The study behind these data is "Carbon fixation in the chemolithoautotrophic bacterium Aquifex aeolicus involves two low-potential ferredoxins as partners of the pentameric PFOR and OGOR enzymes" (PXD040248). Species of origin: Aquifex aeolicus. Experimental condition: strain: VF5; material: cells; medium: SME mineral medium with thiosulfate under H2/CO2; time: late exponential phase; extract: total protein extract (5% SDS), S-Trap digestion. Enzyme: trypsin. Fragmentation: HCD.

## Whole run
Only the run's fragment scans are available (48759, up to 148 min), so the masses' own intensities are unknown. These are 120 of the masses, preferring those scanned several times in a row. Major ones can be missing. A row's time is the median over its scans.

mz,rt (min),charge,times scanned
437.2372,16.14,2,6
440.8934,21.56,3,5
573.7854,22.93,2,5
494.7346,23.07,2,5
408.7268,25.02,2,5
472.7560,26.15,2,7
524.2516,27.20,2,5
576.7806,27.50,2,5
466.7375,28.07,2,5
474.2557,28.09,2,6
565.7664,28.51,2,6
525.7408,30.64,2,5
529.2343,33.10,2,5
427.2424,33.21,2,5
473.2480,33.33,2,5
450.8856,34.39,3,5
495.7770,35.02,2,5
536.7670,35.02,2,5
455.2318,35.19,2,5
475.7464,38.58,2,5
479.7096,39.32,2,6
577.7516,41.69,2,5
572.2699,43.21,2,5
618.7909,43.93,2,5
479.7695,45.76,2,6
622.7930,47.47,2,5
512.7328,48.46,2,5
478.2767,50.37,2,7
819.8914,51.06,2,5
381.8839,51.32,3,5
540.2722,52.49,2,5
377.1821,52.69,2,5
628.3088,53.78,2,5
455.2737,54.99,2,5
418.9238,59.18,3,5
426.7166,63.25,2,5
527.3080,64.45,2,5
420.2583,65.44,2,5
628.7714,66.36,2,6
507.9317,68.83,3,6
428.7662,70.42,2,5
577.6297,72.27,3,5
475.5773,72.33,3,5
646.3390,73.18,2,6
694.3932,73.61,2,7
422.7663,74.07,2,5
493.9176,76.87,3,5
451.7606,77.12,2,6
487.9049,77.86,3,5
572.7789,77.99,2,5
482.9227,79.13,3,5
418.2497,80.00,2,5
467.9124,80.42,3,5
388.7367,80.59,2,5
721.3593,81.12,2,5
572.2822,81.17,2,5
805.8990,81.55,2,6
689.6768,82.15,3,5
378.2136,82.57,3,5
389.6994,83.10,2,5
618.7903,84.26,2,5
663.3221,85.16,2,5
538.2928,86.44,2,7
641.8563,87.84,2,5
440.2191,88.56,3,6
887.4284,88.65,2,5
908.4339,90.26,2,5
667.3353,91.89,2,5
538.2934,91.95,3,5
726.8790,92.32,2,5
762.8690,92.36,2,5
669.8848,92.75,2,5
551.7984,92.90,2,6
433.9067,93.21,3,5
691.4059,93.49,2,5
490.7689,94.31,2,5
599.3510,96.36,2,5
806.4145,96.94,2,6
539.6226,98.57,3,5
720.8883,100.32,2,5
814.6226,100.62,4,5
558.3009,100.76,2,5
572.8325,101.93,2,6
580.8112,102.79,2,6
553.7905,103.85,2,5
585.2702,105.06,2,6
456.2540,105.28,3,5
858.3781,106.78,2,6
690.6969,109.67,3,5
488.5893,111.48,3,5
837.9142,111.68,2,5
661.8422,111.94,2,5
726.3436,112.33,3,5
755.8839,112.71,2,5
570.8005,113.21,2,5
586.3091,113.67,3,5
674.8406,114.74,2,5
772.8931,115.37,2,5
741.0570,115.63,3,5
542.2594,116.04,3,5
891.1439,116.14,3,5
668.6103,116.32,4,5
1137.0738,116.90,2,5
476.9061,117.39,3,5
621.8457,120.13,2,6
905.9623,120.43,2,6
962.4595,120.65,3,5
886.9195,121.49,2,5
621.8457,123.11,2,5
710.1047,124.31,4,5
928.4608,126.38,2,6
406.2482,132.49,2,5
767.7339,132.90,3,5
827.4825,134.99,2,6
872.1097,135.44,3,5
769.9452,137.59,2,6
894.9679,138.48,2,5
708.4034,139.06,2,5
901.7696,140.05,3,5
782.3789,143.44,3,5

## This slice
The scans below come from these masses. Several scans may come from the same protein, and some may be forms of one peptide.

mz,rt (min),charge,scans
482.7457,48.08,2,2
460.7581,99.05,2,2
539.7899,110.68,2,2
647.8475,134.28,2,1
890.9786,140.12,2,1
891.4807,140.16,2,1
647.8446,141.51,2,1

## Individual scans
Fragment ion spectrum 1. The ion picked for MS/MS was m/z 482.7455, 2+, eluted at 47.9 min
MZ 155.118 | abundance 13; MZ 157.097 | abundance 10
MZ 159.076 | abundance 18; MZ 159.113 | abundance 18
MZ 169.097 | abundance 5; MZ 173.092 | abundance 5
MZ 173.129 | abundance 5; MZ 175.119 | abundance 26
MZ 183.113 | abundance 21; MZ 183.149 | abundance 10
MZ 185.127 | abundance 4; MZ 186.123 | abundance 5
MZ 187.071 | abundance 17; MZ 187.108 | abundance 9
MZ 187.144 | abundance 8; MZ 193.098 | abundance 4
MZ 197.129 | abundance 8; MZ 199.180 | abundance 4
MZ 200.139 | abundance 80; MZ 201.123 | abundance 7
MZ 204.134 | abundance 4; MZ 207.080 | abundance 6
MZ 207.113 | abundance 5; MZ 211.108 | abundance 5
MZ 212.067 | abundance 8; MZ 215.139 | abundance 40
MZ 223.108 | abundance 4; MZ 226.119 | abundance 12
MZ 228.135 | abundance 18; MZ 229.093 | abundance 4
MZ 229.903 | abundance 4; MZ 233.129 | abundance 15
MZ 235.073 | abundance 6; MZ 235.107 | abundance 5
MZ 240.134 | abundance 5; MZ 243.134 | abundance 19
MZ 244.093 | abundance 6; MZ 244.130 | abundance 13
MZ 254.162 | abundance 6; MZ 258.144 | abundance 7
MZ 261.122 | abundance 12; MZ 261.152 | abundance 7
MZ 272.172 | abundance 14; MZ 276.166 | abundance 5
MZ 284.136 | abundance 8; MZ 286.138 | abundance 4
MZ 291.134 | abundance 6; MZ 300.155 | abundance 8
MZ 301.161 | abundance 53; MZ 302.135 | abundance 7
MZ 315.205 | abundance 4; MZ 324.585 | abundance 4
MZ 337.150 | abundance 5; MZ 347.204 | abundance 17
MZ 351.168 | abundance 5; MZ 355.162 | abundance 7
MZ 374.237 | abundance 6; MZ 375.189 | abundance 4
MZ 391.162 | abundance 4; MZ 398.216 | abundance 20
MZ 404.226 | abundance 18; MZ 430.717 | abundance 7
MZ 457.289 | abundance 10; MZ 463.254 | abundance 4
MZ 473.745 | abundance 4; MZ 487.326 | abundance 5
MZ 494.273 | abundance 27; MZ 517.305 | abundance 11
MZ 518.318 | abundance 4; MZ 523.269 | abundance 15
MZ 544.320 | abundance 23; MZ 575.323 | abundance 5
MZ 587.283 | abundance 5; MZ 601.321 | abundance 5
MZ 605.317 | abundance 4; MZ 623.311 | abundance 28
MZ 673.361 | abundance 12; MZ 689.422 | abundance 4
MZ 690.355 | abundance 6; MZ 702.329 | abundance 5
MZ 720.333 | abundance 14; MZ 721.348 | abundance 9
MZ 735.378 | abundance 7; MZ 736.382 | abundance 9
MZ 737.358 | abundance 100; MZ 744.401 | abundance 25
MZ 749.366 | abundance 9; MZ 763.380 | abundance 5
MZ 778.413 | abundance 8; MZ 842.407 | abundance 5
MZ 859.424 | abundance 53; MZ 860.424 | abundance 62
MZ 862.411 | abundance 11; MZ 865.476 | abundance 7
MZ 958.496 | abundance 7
Call: NLNEFATR
ID confidence: confident
From: Thymidylate kinase (tmk, O67099)
Peak identities: {"175.12": "y(1)+", "276.17": "y(2)+", "347.20": "y(3)+", "494.27": "y(4)+", "623.31": "y(5)+", "737.36": "y(6)+", "228.14": "b(2)+", "720.33": "y(6)-NH3+", "211.11": "b(2)-NH3+", "200.14": "a(2)+", "473.75": "precursor-H2O++", "391.16": "NEF internal"}
Probable second peptide in the scan: IEGVSVDAESGKPR (3+, m/z 481.92): b(2)+ 243.13, y(2)+ 272.17, b(3)+ 300.16, y(4)+ 457.29, y(5)+ 544.32, y(6)+ 673.36, y(7)+ 744.40, y(8)+ 859.42, y(9)+ 958.50

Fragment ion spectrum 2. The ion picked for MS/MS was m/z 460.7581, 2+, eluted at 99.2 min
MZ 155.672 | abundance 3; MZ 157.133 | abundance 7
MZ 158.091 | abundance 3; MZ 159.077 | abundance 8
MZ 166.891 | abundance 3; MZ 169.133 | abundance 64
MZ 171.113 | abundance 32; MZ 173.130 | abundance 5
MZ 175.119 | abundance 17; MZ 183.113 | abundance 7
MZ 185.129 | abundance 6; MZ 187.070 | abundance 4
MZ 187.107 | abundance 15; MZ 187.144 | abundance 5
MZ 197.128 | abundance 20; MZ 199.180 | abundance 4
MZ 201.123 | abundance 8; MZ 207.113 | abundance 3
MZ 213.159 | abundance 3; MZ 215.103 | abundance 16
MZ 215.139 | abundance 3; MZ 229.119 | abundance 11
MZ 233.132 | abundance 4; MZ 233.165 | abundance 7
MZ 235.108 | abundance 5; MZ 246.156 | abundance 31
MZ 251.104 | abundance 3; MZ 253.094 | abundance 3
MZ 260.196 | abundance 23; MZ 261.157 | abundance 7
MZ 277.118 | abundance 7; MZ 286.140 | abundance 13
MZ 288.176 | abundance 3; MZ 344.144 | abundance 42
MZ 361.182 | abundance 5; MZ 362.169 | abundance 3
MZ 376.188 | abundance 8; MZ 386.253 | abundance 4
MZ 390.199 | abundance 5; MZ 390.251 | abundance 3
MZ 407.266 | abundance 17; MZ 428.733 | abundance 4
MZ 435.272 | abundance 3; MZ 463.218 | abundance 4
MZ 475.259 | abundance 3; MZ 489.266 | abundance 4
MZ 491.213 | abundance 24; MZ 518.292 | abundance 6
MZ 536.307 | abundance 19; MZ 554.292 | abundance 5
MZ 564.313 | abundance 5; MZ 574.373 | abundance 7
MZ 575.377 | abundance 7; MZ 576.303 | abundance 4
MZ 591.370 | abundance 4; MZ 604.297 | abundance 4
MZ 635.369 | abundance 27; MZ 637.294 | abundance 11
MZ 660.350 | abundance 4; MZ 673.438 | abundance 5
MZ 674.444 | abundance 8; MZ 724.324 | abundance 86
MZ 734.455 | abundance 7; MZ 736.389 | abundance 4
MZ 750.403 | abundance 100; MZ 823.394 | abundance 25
Call: GLDVEFIK
ID confidence: confident
From: Thymidylate kinase (tmk, O67099)
Peak identities: {"260.20": "y(2)+", "407.27": "y(3)+", "536.31": "y(4)+", "635.37": "y(5)+", "750.40": "y(6)+", "171.11": "b(2)+", "286.14": "b(3)+", "518.29": "y(4)-H2O+", "344.14": "DVE internal", "376.19": "VEF internal", "390.20": "EFI internal", "491.21": "DVEF internal"}

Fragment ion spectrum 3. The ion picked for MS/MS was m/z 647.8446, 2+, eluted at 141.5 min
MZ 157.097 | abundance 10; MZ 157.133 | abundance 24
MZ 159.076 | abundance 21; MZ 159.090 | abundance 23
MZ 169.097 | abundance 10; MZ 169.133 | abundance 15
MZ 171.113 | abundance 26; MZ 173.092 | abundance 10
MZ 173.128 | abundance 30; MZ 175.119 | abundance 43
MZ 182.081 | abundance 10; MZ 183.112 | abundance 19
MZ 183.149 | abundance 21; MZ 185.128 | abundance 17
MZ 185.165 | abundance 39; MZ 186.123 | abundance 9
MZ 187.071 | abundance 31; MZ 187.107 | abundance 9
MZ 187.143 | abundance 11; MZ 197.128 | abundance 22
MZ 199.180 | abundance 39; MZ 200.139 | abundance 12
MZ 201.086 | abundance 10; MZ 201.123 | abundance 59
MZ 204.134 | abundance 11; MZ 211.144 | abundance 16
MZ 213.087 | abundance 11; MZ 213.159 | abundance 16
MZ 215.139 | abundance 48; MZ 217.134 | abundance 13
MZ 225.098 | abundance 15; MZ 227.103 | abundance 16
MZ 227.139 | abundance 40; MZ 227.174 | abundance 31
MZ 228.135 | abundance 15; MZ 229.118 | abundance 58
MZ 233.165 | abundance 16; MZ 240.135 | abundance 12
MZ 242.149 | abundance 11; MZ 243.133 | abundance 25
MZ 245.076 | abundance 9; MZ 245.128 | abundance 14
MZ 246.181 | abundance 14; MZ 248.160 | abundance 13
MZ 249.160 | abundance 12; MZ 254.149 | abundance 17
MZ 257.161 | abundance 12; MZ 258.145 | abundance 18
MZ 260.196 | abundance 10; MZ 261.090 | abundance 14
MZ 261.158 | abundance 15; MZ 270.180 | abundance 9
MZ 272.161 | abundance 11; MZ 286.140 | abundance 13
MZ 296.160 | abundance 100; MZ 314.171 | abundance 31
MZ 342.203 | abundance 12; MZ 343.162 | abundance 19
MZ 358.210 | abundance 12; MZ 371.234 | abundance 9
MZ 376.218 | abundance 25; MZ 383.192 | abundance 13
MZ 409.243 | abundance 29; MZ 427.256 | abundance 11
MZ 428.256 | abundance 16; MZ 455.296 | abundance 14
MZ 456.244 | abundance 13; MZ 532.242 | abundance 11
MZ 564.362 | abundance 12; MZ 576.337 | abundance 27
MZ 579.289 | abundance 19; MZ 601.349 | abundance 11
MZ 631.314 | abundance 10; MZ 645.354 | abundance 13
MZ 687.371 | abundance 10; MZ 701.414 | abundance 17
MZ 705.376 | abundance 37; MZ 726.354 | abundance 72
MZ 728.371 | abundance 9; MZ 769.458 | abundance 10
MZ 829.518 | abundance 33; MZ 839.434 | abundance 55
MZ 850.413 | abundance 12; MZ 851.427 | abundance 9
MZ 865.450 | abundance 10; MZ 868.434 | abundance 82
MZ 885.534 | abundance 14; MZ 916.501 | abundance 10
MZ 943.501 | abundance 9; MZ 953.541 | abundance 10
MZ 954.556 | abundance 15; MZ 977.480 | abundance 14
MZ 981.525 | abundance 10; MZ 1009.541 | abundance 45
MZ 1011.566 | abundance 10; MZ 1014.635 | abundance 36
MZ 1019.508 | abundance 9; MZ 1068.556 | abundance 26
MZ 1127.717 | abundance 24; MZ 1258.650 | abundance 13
Call: GEVGLIFAEFGR
ID confidence: confident
From: Na(+)/H(+) antiporter (napA2, O67072)
Peak identities: {"175.12": "y(1)+", "579.29": "y(5)+", "726.35": "y(6)+", "839.43": "y(7)+", "1009.54": "y(9)+", "187.07": "b(2)+", "286.14": "b(3)+", "343.16": "b(4)+", "456.24": "b(5)+", "159.08": "a(2)+", "258.15": "a(3)+"}

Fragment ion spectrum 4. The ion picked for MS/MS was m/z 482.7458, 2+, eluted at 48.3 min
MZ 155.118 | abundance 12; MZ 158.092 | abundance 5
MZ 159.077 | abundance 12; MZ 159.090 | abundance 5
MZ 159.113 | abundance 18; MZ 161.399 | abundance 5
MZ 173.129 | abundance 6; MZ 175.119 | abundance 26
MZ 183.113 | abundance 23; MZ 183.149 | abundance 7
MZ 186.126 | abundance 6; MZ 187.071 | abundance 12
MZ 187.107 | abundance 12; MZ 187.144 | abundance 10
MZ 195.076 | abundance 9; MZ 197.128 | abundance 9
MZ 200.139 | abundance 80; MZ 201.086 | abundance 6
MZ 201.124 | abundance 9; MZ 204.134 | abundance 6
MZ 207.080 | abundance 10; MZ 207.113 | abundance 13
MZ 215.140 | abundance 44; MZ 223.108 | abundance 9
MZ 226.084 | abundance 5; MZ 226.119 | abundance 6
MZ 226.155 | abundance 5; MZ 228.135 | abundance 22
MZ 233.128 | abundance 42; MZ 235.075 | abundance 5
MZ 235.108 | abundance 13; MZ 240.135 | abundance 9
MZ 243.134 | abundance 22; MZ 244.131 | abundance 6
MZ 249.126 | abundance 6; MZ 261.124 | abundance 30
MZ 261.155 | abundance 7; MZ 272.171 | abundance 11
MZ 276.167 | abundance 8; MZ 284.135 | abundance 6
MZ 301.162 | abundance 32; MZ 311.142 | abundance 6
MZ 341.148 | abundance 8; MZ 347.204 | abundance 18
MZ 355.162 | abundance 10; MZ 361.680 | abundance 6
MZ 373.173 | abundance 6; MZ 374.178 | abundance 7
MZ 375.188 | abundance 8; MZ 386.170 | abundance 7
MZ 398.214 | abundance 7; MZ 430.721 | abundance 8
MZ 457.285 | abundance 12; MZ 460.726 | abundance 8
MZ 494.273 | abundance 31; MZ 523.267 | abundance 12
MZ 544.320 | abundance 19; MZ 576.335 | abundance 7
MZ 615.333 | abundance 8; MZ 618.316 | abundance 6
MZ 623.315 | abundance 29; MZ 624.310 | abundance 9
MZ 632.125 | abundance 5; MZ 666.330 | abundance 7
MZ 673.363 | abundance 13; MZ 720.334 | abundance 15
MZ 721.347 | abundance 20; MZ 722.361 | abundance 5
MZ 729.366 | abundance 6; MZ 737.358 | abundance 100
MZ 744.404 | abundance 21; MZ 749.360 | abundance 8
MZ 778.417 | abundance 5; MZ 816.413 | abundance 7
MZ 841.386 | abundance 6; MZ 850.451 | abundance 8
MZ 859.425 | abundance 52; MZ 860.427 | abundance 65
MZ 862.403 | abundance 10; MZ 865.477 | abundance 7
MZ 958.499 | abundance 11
Same precursor as scan 1 and at about the same time. The peaks in common include that scan's b(2)+, y(1)+, y(2)+, y(3)+, y(4)+, y(5)+ and y(6)+.
Call: NLNEFATR
ID confidence: confident
From: Thymidylate kinase (tmk, O67099)
Peak identities: {"175.12": "y(1)+", "276.17": "y(2)+", "347.20": "y(3)+", "494.27": "y(4)+", "623.32": "y(5)+", "737.36": "y(6)+", "850.45": "y(7)+", "228.14": "b(2)+", "158.09": "y(1)-NH3+", "720.33": "y(6)-NH3+", "200.14": "a(2)+"}
Probable second peptide in the scan: IEGVSVDAESGKPR (3+, m/z 481.92): b(2)+ 243.13, y(2)+ 272.17, y(4)+ 457.29, y(5)+ 544.32, y(6)+ 673.36, y(7)+ 744.40, y(8)+ 859.43, y(9)+ 958.50

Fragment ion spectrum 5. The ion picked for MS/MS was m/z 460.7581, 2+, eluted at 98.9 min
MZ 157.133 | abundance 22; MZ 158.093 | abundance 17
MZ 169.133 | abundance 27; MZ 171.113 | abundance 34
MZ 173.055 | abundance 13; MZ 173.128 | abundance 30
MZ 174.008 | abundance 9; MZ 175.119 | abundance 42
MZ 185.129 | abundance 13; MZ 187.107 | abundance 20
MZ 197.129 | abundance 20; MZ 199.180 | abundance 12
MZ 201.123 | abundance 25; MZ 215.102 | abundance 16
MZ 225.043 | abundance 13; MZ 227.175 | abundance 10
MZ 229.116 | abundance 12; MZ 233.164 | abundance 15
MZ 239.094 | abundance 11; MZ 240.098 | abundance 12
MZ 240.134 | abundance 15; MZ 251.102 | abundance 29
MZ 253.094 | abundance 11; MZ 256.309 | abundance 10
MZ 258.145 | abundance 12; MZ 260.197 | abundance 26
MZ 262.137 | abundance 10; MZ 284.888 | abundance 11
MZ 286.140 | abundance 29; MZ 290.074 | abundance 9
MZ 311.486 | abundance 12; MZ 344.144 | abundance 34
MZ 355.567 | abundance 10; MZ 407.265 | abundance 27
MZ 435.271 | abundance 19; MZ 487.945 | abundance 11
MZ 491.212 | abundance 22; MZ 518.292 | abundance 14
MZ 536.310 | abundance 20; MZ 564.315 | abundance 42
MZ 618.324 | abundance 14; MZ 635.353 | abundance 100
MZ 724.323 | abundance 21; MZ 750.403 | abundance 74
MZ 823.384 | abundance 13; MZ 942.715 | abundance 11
The same precursor as scan 2 and at about the same time. Recurring here: scan 2's b(2)+, b(3)+, y(2)+, y(3)+, y(4)+ and y(6)+.
Call: GLDVEFIK
ID confidence: confident
From: Thymidylate kinase (tmk, O67099)
Peak identities: {"260.20": "y(2)+", "407.27": "y(3)+", "536.31": "y(4)+", "750.40": "y(6)+", "171.11": "b(2)+", "286.14": "b(3)+", "258.15": "a(3)+", "344.14": "DVE internal", "491.21": "DVEF internal"}

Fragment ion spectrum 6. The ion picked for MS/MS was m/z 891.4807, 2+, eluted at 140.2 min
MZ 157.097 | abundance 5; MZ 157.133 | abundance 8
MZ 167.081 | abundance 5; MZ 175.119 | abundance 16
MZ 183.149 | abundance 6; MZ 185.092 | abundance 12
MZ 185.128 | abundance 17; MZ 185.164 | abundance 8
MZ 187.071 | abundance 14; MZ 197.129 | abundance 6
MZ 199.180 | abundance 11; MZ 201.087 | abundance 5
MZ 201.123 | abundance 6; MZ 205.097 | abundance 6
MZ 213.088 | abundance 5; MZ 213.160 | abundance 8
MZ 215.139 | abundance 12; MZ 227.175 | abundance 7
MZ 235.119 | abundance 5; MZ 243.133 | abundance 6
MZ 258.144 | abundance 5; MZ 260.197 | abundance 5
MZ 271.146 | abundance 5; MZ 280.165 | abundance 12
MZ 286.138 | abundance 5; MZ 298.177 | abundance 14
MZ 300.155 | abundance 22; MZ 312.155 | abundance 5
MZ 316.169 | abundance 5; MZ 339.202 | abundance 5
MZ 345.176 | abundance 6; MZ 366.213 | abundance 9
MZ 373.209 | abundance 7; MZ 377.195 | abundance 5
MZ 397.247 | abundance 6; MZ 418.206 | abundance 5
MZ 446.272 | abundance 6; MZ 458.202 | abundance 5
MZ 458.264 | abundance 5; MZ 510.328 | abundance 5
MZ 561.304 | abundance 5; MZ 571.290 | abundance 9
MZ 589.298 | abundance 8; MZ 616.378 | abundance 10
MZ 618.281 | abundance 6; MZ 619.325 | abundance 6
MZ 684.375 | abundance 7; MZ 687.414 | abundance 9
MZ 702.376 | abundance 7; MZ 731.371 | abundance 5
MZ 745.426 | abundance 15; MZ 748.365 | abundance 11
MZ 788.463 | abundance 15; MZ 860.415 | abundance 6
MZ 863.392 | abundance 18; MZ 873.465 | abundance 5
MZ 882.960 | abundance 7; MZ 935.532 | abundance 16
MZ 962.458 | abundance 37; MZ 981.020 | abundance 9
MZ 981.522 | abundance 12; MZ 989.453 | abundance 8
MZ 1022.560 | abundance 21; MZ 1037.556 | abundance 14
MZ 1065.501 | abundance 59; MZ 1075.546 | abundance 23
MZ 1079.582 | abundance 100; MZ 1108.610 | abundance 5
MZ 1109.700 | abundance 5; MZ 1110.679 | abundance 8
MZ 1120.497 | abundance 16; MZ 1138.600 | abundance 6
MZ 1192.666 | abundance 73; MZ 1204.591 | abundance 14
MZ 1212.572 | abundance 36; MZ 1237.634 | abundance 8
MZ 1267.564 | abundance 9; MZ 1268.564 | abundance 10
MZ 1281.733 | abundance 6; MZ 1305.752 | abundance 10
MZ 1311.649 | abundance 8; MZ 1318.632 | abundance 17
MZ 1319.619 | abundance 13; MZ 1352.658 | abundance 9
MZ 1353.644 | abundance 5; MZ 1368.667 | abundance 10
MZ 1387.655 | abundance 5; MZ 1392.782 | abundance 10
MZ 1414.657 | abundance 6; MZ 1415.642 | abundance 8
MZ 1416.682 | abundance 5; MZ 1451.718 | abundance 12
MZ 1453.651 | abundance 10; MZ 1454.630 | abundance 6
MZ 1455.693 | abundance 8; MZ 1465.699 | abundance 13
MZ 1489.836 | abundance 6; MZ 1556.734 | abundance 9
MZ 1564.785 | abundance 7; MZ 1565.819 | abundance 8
Call: FGSPSILGSFTAGLALSR via the M+1 peak
ID confidence: confident
From: Na(+)/H(+) antiporter (napA2, O67072)
Peak identities: {"175.12": "y(1)+", "446.27": "y(4)+", "616.38": "y(6)+", "687.41": "y(7)+", "788.46": "y(8)+", "935.53": "y(9)+", "1022.56": "y(10)+", "1079.58": "y(11)+", "1192.67": "y(12)+", "1305.75": "y(13)+", "1392.78": "y(14)+", "1489.84": "y(15)+", "745.43": "y(15)++", "205.10": "b(2)+", "589.30": "b(6)+", "702.38": "b(7)+", "458.20": "b(5)-H2O+", "571.29": "b(6)-H2O+", "684.38": "b(7)-H2O+", "1204.59": "b(13)-H2O+", "561.30": "a(6)+", "258.14": "LGS internal", "280.17": "PSI-H2O internal", "298.18": "PSI internal"}

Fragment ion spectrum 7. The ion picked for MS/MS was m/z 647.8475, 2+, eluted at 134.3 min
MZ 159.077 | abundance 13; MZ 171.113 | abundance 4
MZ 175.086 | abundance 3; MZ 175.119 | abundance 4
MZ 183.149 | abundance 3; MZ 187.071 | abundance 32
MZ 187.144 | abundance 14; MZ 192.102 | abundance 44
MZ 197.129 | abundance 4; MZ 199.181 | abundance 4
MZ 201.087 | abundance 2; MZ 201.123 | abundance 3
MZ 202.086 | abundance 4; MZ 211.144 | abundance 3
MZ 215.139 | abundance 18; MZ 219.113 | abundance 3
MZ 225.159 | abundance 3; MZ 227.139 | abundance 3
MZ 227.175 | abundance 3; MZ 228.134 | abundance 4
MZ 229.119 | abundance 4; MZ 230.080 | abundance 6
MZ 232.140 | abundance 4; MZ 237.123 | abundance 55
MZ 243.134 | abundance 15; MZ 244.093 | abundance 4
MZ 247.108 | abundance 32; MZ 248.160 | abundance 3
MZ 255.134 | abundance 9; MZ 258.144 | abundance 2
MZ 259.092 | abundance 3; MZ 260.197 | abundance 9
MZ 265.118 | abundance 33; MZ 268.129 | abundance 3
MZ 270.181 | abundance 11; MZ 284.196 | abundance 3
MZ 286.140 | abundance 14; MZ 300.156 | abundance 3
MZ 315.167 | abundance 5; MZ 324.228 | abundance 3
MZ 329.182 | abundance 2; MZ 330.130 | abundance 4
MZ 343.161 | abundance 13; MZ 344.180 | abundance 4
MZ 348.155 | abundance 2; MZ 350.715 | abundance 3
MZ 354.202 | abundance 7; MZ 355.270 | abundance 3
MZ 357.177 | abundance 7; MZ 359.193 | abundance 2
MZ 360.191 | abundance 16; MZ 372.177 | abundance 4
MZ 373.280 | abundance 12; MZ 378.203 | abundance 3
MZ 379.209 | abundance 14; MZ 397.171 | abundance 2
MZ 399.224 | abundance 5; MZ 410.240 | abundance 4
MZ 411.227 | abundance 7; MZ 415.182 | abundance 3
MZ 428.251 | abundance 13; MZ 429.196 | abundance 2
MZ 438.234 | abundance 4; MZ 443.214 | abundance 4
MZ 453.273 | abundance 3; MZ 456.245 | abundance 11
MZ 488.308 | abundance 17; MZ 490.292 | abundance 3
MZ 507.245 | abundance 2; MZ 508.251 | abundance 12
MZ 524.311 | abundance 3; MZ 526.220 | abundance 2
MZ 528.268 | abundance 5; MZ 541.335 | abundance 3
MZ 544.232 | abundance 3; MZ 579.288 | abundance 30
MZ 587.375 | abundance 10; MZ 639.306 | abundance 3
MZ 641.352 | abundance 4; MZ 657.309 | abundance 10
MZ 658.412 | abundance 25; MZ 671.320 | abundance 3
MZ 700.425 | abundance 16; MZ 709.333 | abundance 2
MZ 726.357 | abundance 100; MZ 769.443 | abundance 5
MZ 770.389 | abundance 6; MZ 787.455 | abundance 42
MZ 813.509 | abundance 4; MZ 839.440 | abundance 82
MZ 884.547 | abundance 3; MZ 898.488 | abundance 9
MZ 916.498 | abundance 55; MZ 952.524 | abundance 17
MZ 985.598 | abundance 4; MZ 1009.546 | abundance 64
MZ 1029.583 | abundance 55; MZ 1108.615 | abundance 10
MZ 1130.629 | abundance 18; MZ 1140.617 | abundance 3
The same precursor as scan 3, but 7 min earlier. The peaks in common include that scan's b(3)+, b(4)+, b(5)+, y(1)+, y(5)+, y(6)+, y(7)+ and y(9)+.
Call: GEVGLIFAEFGR
ID confidence: fairly confident
From: Na(+)/H(+) antiporter (napA2, O67072)
Peak identities: {"175.12": "y(1)+", "232.14": "y(2)+", "379.21": "y(3)+", "508.25": "y(4)+", "579.29": "y(5)+", "726.36": "y(6)+", "839.44": "y(7)+", "952.52": "y(8)+", "1009.55": "y(9)+", "1108.62": "y(10)+", "187.07": "b(2)+", "286.14": "b(3)+", "343.16": "b(4)+", "456.25": "b(5)+", "709.33": "y(6)-NH3+", "268.13": "b(3)-H2O+", "438.23": "b(5)-H2O+", "159.08": "a(2)+", "258.14": "a(3)+", "315.17": "a(4)+", "428.25": "a(5)+", "270.18": "VGL internal", "284.20": "GLI internal", "348.16": "FAE internal", "399.22": "EVGL internal"}

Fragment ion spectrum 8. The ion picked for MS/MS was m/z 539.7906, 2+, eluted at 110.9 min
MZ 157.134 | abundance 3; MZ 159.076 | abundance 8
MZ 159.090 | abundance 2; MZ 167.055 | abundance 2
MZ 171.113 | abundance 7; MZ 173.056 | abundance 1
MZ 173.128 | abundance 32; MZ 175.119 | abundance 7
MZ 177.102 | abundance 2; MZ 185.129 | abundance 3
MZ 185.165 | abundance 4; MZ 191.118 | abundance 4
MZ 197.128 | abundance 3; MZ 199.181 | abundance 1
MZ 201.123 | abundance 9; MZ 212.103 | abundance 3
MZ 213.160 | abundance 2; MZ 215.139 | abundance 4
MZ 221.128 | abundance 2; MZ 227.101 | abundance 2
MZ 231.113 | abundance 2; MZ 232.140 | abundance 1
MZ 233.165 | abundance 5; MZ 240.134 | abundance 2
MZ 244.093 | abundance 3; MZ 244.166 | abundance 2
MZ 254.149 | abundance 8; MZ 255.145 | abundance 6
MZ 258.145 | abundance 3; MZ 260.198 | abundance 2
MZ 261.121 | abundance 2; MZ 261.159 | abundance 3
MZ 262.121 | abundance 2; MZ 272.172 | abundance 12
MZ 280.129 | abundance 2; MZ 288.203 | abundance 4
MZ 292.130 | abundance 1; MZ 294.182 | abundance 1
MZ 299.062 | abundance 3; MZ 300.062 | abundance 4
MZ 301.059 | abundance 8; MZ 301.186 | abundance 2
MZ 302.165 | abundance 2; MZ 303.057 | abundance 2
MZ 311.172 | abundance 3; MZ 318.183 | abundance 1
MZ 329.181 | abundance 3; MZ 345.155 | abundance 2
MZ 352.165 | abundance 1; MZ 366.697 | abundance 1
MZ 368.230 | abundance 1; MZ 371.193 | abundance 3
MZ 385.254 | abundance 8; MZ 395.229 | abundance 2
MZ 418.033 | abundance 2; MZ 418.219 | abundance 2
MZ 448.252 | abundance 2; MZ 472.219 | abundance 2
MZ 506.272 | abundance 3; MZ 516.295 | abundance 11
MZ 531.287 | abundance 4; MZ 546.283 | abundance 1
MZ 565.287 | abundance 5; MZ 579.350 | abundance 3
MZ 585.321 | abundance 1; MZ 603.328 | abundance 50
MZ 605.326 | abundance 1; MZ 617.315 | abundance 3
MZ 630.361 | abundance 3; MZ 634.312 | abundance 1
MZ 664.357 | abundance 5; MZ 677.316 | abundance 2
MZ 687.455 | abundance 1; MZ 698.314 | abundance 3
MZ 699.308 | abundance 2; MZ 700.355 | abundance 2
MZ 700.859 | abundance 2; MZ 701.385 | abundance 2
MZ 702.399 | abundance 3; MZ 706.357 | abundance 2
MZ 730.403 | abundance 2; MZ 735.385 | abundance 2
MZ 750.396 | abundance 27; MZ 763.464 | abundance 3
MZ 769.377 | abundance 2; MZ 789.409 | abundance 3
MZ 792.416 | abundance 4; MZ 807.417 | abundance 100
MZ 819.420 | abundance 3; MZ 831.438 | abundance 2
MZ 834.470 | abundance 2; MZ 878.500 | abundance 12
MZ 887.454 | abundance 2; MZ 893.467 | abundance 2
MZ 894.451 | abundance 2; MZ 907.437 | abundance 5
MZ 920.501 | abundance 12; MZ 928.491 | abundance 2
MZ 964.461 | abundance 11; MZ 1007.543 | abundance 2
Call: ASIGFSMLPR
ID confidence: confident
From: Na(+)/H(+) antiporter (napA2, O67072)
Peak identities: {"175.12": "y(1)+", "272.17": "y(2)+", "385.25": "y(3)+", "516.30": "y(4)+", "603.33": "y(5)+", "302.17": "y(5)++", "750.40": "y(6)+", "920.50": "y(8)+", "159.08": "b(2)+", "329.18": "b(4)+", "255.15": "y(2)-NH3+", "368.23": "y(3)-NH3+", "585.32": "y(5)-H2O+", "366.70": "y(6)-H2O++", "254.15": "b(3)-H2O+", "311.17": "b(4)-H2O+", "244.17": "a(3)+", "301.19": "a(4)+", "171.11": "IG internal", "173.13": "SI-CO internal", "201.12": "SI internal", "240.13": "SIG-H2O internal", "258.15": "SIG internal", "292.13": "GFS internal", "318.18": "IGF internal"}

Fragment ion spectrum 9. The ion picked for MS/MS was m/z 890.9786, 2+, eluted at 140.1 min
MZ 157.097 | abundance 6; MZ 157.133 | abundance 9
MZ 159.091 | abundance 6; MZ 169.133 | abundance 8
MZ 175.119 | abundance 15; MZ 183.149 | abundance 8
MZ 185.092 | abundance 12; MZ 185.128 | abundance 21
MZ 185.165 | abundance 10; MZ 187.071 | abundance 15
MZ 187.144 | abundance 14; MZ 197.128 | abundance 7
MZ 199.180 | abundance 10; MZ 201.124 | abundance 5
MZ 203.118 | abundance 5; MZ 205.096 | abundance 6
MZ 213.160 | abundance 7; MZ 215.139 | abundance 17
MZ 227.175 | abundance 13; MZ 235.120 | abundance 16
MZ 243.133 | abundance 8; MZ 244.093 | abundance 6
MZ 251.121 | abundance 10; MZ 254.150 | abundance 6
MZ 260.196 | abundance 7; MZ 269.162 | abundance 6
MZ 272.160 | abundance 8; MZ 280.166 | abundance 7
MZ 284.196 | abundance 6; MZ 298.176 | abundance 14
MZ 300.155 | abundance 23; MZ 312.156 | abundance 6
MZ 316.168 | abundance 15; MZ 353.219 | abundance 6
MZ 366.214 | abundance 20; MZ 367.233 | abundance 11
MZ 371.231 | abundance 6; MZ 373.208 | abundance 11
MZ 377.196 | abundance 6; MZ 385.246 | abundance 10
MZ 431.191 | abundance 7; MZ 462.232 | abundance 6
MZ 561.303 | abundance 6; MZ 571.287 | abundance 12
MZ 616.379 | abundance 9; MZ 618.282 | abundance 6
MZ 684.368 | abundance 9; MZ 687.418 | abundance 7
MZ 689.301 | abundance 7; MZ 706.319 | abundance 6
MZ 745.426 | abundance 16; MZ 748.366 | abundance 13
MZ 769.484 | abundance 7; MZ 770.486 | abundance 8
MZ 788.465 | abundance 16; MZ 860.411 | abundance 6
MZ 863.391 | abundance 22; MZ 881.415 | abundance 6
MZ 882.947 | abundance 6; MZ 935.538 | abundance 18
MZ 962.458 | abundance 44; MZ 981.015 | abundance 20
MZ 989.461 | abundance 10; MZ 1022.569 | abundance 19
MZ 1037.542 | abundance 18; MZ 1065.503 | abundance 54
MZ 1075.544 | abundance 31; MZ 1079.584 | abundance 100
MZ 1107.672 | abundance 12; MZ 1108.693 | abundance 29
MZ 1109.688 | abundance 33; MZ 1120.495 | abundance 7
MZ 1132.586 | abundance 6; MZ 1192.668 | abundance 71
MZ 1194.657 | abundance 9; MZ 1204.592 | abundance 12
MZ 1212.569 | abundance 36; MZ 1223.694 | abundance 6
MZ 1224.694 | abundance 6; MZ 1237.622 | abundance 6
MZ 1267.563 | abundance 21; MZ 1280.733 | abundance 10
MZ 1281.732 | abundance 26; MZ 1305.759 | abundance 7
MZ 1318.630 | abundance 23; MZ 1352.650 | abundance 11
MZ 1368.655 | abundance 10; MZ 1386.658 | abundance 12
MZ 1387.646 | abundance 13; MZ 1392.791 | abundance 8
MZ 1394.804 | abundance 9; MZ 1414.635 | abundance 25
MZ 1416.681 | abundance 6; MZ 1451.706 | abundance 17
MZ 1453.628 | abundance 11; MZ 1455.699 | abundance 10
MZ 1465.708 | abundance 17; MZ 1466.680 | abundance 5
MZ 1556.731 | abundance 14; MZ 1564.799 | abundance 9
Call: FGSPSILGSFTAGLALSR
ID confidence: fairly confident
From: Na(+)/H(+) antiporter (napA2, O67072)
Peak identities: {"175.12": "y(1)+", "616.38": "y(6)+", "687.42": "y(7)+", "788.47": "y(8)+", "935.54": "y(9)+", "1022.57": "y(10)+", "1079.58": "y(11)+", "1192.67": "y(12)+", "1305.76": "y(13)+", "1392.79": "y(14)+", "745.43": "y(15)++", "205.10": "b(2)+", "571.29": "b(6)-H2O+", "684.37": "b(7)-H2O+", "1204.59": "b(13)-H2O+", "254.15": "ALS-H2O internal", "272.16": "ALS internal", "280.17": "PSI-H2O internal", "284.20": "ILG internal", "298.18": "PSI internal", "371.23": "SILG internal", "385.25": "LALS internal"}

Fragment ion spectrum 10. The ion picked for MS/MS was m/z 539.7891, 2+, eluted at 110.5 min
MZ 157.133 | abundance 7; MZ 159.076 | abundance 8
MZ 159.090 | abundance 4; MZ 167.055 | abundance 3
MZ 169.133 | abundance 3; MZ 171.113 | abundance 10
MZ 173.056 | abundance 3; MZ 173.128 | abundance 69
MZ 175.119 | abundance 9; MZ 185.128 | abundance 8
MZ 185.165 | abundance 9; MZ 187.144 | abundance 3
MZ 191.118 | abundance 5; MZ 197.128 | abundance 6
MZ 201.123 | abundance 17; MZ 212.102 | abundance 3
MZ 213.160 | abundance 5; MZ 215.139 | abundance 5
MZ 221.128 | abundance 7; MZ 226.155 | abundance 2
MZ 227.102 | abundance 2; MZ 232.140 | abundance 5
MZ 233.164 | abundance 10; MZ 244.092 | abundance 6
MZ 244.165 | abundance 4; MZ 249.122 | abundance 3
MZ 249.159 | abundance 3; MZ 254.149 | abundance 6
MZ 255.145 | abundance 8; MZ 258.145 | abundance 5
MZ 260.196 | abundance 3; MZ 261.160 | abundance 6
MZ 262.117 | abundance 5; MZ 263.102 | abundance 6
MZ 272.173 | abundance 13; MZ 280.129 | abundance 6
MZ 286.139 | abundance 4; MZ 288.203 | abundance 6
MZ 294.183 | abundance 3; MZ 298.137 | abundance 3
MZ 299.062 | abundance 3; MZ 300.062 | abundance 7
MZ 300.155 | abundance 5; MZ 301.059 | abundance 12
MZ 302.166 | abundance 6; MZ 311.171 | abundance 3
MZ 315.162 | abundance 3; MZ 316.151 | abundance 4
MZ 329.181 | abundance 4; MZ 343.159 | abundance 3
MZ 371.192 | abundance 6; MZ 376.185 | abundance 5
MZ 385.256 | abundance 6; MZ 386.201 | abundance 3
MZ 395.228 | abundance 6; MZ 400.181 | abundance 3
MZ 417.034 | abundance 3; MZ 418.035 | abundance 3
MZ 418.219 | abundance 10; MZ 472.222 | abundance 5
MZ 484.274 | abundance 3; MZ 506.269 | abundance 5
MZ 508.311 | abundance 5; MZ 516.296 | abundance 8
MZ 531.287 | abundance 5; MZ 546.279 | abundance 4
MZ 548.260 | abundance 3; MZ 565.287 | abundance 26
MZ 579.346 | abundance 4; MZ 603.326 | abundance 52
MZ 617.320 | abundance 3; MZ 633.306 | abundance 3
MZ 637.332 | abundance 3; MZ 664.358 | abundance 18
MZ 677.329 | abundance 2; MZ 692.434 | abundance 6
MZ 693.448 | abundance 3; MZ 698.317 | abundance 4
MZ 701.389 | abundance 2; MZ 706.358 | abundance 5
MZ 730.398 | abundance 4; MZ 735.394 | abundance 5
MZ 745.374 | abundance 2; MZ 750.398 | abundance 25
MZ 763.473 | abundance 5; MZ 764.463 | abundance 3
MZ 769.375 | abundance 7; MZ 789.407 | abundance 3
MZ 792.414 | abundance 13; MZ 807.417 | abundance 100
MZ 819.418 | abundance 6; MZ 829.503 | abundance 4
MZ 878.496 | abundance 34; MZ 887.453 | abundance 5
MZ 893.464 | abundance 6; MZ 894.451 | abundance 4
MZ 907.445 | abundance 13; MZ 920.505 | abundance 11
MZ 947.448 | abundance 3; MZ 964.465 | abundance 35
The same precursor as scan 8 and at about the same time. Shared peaks include that scan's y(1)+, y(2)+, y(3)+, y(4)+, y(5)+, y(5)++, y(6)+ and y(8)+.
Call: ASIGFSMLPR
ID confidence: confident
From: Na(+)/H(+) antiporter (napA2, O67072)
Peak identities: {"175.12": "y(1)+", "272.17": "y(2)+", "385.26": "y(3)+", "516.30": "y(4)+", "603.33": "y(5)+", "302.17": "y(5)++", "750.40": "y(6)+", "920.51": "y(8)+", "159.08": "b(2)+", "329.18": "b(4)+", "807.42": "b(8)+", "255.15": "y(2)-NH3+", "254.15": "b(3)-H2O+", "311.17": "b(4)-H2O+", "789.41": "b(8)-H2O+", "244.17": "a(3)+", "258.15": "SIG internal"}
Probable second peptide in the scan: TVDALALTFK (2+, m/z 539.81): b(2)+ 201.12, y(2)+ 294.18, b(3)+ 316.15, y(3)+ 395.23, y(4)+ 508.31, y(5)+ 579.35, y(6)+ 692.43, y(7)+ 763.47, y(8)+ 878.50

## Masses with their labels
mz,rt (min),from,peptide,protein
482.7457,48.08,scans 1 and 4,NLNEFATR,tmk
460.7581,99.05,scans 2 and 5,GLDVEFIK,tmk
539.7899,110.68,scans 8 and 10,ASIGFSMLPR,napA2
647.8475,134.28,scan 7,GEVGLIFAEFGR,napA2
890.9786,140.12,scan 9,FGSPSILGSFTAGLALSR,napA2
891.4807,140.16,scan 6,FGSPSILGSFTAGLALSR via the M+1 peak,napA2
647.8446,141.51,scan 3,GEVGLIFAEFGR,napA2

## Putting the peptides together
- Scans 1, 2, 4 and 5: 2 peptides of Thymidylate kinase (tmk, O67099). These scans cover residues 104-119 of its 195 residues.
- Scans 3, 6, 7, 8, 9 and 10: 3 peptides of Na(+)/H(+) antiporter (napA2, O67072). These scans cover residues 250-267 and 352-373 of its 408 residues.